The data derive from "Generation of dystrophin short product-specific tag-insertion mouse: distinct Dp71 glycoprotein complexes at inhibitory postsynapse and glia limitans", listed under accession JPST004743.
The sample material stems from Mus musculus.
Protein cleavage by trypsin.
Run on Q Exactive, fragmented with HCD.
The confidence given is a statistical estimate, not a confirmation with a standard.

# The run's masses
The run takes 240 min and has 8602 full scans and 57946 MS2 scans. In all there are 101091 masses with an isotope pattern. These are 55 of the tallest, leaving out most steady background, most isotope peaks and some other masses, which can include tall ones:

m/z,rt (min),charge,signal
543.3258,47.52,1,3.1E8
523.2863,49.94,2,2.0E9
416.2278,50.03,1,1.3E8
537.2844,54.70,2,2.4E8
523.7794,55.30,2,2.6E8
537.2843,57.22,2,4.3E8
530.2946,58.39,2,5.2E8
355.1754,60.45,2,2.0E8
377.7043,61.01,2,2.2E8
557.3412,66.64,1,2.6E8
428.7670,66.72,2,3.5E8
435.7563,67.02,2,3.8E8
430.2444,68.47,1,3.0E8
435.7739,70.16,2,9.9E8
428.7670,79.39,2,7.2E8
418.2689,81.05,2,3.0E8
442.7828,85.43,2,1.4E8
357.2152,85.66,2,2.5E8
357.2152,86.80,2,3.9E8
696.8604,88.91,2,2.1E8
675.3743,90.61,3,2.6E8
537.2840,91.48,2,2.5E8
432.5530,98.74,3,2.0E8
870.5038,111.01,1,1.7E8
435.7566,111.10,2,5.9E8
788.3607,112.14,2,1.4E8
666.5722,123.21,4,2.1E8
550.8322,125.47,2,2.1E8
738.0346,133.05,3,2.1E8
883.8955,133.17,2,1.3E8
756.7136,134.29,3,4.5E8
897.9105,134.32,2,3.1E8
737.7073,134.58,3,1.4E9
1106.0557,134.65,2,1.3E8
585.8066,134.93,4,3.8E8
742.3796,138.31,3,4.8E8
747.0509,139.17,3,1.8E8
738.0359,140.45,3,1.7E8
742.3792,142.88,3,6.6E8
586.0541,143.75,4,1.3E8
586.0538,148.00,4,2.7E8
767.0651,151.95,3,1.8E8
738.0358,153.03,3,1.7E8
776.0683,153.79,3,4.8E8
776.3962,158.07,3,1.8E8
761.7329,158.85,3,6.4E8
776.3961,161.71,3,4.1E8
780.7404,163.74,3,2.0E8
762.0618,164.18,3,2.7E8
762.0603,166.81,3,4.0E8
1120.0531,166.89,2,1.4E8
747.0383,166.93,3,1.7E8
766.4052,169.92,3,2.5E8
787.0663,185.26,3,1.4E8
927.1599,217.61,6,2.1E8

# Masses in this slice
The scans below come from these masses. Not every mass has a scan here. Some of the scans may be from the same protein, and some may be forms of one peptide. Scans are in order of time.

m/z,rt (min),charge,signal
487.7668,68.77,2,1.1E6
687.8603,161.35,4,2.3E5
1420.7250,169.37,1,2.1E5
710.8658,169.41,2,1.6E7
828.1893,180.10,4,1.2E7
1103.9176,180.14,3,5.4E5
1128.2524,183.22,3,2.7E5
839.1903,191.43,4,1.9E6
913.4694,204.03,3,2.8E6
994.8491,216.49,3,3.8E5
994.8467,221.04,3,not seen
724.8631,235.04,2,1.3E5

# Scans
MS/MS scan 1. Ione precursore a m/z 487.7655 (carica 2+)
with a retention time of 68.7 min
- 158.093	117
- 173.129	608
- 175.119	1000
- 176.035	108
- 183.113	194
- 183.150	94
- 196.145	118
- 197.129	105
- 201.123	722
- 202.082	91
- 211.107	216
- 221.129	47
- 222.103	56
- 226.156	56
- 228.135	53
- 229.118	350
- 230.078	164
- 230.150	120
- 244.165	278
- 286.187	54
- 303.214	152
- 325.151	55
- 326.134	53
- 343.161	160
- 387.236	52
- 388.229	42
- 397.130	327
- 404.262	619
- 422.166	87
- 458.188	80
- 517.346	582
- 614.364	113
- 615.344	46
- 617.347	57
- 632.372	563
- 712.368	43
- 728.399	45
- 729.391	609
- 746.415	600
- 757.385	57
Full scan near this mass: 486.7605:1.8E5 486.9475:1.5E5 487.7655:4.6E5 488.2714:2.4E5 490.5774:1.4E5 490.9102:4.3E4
Fragment annotation:
175.119 y1
303.214 y2
404.262 y3
517.346 y4
632.372 y5
746.415 y6
229.118 b2
343.161 b3
458.188 b4
158.093 y1-NH3
286.187 y2-NH3
387.236 y3-NH3
614.364 y5-H2O
615.344 y5-NH3
728.399 y6-H2O
729.391 y6-NH3
211.107 b2-H2O
325.151 b3-H2O
326.134 b3-NH3
201.123 a2
202.082 int ND-CO
228.135 int LN
230.078 int ND
230.150 int TK
Possible sequences: {"(+27.99)-SLNDITKR": "85%"}
Protein: ATP synthase peripheral stalk subunit OSCP, mitochondrial (Atp5po, Q9DB20)

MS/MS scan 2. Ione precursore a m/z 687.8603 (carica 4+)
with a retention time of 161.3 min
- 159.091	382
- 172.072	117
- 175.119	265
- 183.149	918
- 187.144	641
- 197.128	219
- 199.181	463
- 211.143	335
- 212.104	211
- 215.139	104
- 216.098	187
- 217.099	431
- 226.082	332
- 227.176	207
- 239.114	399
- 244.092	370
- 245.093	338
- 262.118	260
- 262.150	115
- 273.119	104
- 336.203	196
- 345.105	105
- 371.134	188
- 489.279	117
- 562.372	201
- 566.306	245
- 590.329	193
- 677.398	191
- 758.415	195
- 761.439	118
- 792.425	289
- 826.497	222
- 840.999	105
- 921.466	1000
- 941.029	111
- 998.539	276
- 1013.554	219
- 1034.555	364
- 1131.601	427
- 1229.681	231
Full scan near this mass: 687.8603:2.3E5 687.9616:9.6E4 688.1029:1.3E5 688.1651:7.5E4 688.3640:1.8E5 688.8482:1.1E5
Fragment annotation:
175.119 y1
262.150 y2
489.279 y4
590.329 y5
758.415 y7
262.118 b2
245.093 b2-NH3
Possible sequences: {"NFNGNTLDNDIMLIKLSSPATLNSR": "90%"}
Protein: Trypsin (P00761, Sus scrofa), a common contaminant

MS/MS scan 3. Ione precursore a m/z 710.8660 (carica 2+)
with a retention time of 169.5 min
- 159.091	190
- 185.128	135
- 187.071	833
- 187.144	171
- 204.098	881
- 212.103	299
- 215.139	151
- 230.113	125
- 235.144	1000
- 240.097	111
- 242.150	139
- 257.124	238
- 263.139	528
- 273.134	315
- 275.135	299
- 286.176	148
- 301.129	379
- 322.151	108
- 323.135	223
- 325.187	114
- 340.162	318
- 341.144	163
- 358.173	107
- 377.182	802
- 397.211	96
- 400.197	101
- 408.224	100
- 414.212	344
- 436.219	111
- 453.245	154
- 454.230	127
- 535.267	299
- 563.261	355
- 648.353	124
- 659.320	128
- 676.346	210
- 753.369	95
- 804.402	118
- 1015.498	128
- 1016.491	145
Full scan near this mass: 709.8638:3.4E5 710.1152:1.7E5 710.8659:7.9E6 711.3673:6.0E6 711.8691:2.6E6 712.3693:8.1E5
Fragment annotation:
204.098 y2
275.135 y3
263.139 b2
377.182 b3
563.261 b4
676.346 b5
804.402 b6
187.071 y2-NH3
257.124 y3-H2O
659.320 b5-NH3
1015.498 b8-H2O
1016.491 b8-NH3
235.144 a2
535.267 a4
648.353 a5
185.128 int IA
187.144 int TI-CO
212.103 int QT-H2O
215.139 int TI
230.113 int QT
242.150 int IQ
273.134 int NW-CO
286.176 int TIA
301.129 int NW
340.162 int QQT-H2O
358.173 int QQT
400.197 int VNW
414.212 int NWI
159.091 immonium W
Possible sequences: {"YVNWIQQTIAAN": "99%"}
Protein: Trypsin (P00761, Sus scrofa), a common contaminant

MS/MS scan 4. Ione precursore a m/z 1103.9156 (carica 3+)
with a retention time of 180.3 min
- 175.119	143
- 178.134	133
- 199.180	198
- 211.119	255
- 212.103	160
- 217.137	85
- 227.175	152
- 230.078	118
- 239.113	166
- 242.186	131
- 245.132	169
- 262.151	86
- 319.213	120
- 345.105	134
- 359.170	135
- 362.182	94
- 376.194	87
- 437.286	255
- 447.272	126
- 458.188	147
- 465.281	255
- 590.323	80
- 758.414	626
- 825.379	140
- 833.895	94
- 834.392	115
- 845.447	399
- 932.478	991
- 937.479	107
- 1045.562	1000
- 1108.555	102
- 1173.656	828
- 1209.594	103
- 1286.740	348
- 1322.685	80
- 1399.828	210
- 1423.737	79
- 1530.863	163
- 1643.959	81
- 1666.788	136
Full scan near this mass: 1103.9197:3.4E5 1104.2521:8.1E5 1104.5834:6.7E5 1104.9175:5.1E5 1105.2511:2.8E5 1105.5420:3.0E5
Compared with scan 2, this peptide measures about 561.31 Da heavier. Recurring here: scan 2's y1, y2, y5 and y7.
Fragment annotation:
175.119 y1
262.151 y2
376.194 y3
590.323 y5
758.414 y7
845.447 y8
932.478 y9
1045.562 y10
1173.656 y11
1286.740 y12
1399.828 y13
1530.863 y14
1643.959 y15
227.175 b2
465.281 b4
937.479 b8
1108.555 b10
1209.594 b11
1322.685 b12
1666.788 b15
833.895 b15++
359.170 y3-NH3
447.272 b4-H2O
825.379 b15-NH3++
199.180 a2
437.286 a4
211.119 int TH-CO
212.103 int PN
217.137 int IM-CO
230.078 int DN
239.113 int TH
242.186 int IK
245.132 int IM
345.105 int DND
458.188 int LDND
834.392 b15++ isotope
Possible sequences: {"IITHPNFNGNTLDNDIMLIKLSSPATLNSR": "99%"}
Protein: Trypsin (P00761, Sus scrofa), a common contaminant

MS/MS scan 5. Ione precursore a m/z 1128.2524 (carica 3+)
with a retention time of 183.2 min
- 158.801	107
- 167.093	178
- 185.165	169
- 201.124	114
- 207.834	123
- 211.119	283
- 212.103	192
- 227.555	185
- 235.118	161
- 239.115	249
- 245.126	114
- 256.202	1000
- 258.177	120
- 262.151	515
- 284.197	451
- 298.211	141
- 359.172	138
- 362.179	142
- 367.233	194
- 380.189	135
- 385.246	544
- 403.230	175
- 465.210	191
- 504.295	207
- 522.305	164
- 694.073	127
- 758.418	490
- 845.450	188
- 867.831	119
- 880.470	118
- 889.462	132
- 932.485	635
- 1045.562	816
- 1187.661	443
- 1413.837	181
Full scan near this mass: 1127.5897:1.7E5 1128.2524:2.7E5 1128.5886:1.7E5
Fragment annotation:
262.151 y2
758.418 y7
845.450 y8
932.485 y9
1045.562 y10
284.197 b2
385.246 b3
522.305 b4
880.470 b7
245.126 y2-NH3
359.172 y3-NH3
367.233 b3-H2O
504.295 b4-H2O
256.202 a2
201.124 int LS
211.119 int TH-CO
212.103 int PN
235.118 int HP
239.115 int TH
Possible sequences: {"(+57.02)-IITHPNFNGNTLDNDIM(+15.99)LIKLSSPATLNSR": "40%"}
Protein: Trypsin (P00761, Sus scrofa), a common contaminant, if the peptide is right

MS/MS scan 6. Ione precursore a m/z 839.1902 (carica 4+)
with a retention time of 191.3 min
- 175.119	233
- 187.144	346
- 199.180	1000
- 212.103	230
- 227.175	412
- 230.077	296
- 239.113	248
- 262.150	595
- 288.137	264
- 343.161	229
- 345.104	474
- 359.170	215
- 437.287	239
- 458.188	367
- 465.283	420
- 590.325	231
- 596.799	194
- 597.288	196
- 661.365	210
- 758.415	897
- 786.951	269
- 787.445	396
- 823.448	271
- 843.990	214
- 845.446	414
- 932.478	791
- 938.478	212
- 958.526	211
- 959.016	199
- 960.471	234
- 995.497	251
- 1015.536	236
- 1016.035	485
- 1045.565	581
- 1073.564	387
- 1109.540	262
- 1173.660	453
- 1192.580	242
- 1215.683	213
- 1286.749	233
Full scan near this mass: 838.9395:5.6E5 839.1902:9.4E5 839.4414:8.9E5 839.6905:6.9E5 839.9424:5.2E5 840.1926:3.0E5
Fragment annotation: no ion series assigned
Possible sequences: unknown

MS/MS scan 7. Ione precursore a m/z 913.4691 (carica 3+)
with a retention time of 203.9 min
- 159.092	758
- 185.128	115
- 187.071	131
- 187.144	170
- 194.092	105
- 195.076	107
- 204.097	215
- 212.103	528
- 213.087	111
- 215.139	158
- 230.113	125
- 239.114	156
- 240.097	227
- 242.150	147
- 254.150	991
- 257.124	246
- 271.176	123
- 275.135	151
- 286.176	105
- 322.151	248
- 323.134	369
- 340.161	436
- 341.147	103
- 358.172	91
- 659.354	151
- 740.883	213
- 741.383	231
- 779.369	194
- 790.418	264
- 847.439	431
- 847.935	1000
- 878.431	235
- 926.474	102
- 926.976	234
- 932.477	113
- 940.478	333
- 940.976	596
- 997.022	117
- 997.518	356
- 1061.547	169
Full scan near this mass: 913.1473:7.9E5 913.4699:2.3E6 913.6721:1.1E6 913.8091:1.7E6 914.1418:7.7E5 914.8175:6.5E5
Fragment annotation:
204.097 y2
275.135 y3
659.354 b6
741.383 b12++
847.935 b14++
940.976 b15++
997.518 b16++
1061.547 b17++
187.071 y2-NH3
159.092 immonium W
Possible sequences: {"NKPGVYTK(+57.02)VC(+57.02)NYVNWIQQTIAAN": "25%"}
Protein: Trypsin (P00761, Sus scrofa), a common contaminant, if the peptide is right

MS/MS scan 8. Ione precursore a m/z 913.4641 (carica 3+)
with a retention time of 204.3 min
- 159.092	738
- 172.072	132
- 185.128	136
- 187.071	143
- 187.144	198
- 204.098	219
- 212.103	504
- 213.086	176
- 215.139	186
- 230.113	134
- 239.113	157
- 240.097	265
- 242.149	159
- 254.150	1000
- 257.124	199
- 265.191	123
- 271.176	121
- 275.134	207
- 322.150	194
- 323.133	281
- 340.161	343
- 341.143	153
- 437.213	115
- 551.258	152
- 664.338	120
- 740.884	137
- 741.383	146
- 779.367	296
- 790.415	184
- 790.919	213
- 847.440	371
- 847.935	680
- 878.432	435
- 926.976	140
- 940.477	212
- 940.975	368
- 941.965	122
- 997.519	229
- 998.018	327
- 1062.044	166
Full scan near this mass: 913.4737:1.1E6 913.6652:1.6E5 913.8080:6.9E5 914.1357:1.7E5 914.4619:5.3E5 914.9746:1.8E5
Fragment annotation:
204.098 y2
275.134 y3
172.072 b1
741.383 b12++
790.919 b13++
847.935 b14++
940.975 b15++
997.519 b16++
187.071 y2-NH3
257.124 y3-H2O
437.213 b4-NH3
254.150 int PGV
159.092 immonium W
998.018 b16++ isotope
Possible sequences: {"(+57.02)-NKPGVYTKVC(+57.02)NYVNWIQQTIAAN": "25%", "NK(+57.02)PGVYTKVC(+57.02)NYVNWIQQTIAAN": "10%"}
Protein: Trypsin (P00761, Sus scrofa), a common contaminant, if the peptide is right

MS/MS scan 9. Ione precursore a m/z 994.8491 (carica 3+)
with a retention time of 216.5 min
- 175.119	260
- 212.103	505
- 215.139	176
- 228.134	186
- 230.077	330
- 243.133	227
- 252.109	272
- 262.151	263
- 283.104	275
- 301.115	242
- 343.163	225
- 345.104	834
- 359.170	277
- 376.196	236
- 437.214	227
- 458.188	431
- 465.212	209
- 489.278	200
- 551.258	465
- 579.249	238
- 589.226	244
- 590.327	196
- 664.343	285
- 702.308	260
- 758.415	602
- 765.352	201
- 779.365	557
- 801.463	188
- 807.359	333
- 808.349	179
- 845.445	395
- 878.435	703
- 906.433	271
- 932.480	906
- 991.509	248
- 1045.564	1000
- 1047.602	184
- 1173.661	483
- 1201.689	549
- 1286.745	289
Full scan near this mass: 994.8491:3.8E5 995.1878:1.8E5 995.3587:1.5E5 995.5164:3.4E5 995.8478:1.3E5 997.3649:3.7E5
Compared with scan 2, the neutral mass is about 234.11 Da heavier. Shared peaks include scan 2's y1, y2, y4, y5 and y7.
Fragment annotation:
175.119 y1
262.151 y2
376.196 y3
489.278 y4
590.327 y5
758.415 y7
845.445 y8
932.480 y9
1045.564 y10
1173.661 y11
1286.745 y12
359.170 y3-NH3
343.163 int LDN
345.104 int DND
458.188 int LDND
Possible sequences: {"HPNFNGNTLDNDIMLIKLSSPATLNSR": "90%"}
Protein: Trypsin (P00761, Sus scrofa), a common contaminant

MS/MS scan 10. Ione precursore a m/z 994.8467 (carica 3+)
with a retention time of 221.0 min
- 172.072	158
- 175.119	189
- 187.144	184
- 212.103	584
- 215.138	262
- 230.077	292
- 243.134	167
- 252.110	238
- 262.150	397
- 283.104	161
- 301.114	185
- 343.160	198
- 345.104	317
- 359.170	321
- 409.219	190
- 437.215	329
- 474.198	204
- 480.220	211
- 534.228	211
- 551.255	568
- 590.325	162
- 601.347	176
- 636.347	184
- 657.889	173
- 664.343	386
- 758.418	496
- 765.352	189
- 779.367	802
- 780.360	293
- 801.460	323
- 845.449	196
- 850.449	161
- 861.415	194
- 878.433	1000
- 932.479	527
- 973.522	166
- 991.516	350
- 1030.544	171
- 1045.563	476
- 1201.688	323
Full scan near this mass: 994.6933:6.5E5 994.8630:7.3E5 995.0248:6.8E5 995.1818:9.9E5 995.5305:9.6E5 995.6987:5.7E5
The same precursor as scan 9, but 5 min later. Shared peaks include that scan's y1, y2, y5, y7, y8, y9 and y10.
Fragment annotation:
175.119 y1
262.150 y2
590.325 y5
758.418 y7
845.449 y8
932.479 y9
1045.563 y10
359.170 y3-NH3
343.160 int LDN
345.104 int DND
474.198 int NDIM
Possible sequences: {"HPNFNGNTLDNDIMLIKLSSPATLNSR": "90%"}
Protein: Trypsin (P00761, Sus scrofa), a common contaminant

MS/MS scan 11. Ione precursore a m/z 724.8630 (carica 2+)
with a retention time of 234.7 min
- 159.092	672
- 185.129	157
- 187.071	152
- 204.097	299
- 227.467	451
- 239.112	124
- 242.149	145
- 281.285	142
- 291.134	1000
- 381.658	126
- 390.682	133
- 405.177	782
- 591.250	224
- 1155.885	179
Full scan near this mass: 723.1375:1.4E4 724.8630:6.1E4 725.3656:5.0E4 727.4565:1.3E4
Fragment annotation:
204.097 y2
291.134 b2
405.177 b3
591.250 b4
187.071 y2-NH3
185.129 int IA
242.149 int IQ
159.092 immonium W
Possible sequences: {"(+27.99)-YVNWIQQTIAAN": "40%"}
Protein: Trypsin (P00761, Sus scrofa), a common contaminant, if the peptide is right

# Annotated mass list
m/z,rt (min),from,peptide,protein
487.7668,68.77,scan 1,(+27.99)-SLNDITKR,Atp5po
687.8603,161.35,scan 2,NFNGNTLDNDIMLIKLSSPATLNSR,"Trypsin (P00761) of Sus scrofa, a contaminant"
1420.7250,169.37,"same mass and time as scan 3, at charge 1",YVNWIQQTIAAN,"Trypsin (P00761) of Sus scrofa, a contaminant"
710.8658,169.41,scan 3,YVNWIQQTIAAN,"Trypsin (P00761) of Sus scrofa, a contaminant"
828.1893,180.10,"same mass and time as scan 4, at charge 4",IITHPNFNGNTLDNDIMLIKLSSPATLNSR,"Trypsin (P00761) of Sus scrofa, a contaminant"
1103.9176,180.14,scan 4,IITHPNFNGNTLDNDIMLIKLSSPATLNSR,"Trypsin (P00761) of Sus scrofa, a contaminant"
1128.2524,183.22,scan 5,(+57.02)-IITHPNFNGNTLDNDIM(+15.99)LIKLSSPATLNSR (only a guess),"Trypsin (P00761) of Sus scrofa, a contaminant, if the peptide is right"
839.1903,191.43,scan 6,unknown,-
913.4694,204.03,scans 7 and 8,NKPGVYTK(+57.02)VC(+57.02)NYVNWIQQTIAAN (only a guess),"Trypsin (P00761) of Sus scrofa, a contaminant, if the peptide is right"
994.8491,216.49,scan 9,HPNFNGNTLDNDIMLIKLSSPATLNSR,"Trypsin (P00761) of Sus scrofa, a contaminant"
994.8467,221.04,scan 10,HPNFNGNTLDNDIMLIKLSSPATLNSR,"Trypsin (P00761) of Sus scrofa, a contaminant"
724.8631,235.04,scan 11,(+27.99)-YVNWIQQTIAAN (only a guess),"Trypsin (P00761) of Sus scrofa, a contaminant, if the peptide is right"

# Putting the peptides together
- Scans 2, 3, 4, 9 and 10: 4 peptides of Trypsin (P00761, Sus scrofa), a common contaminant. These scans cover residues 78-107 and 220-231 of its 231 residues. Scans 5, 7, 8 and 11 may belong here too.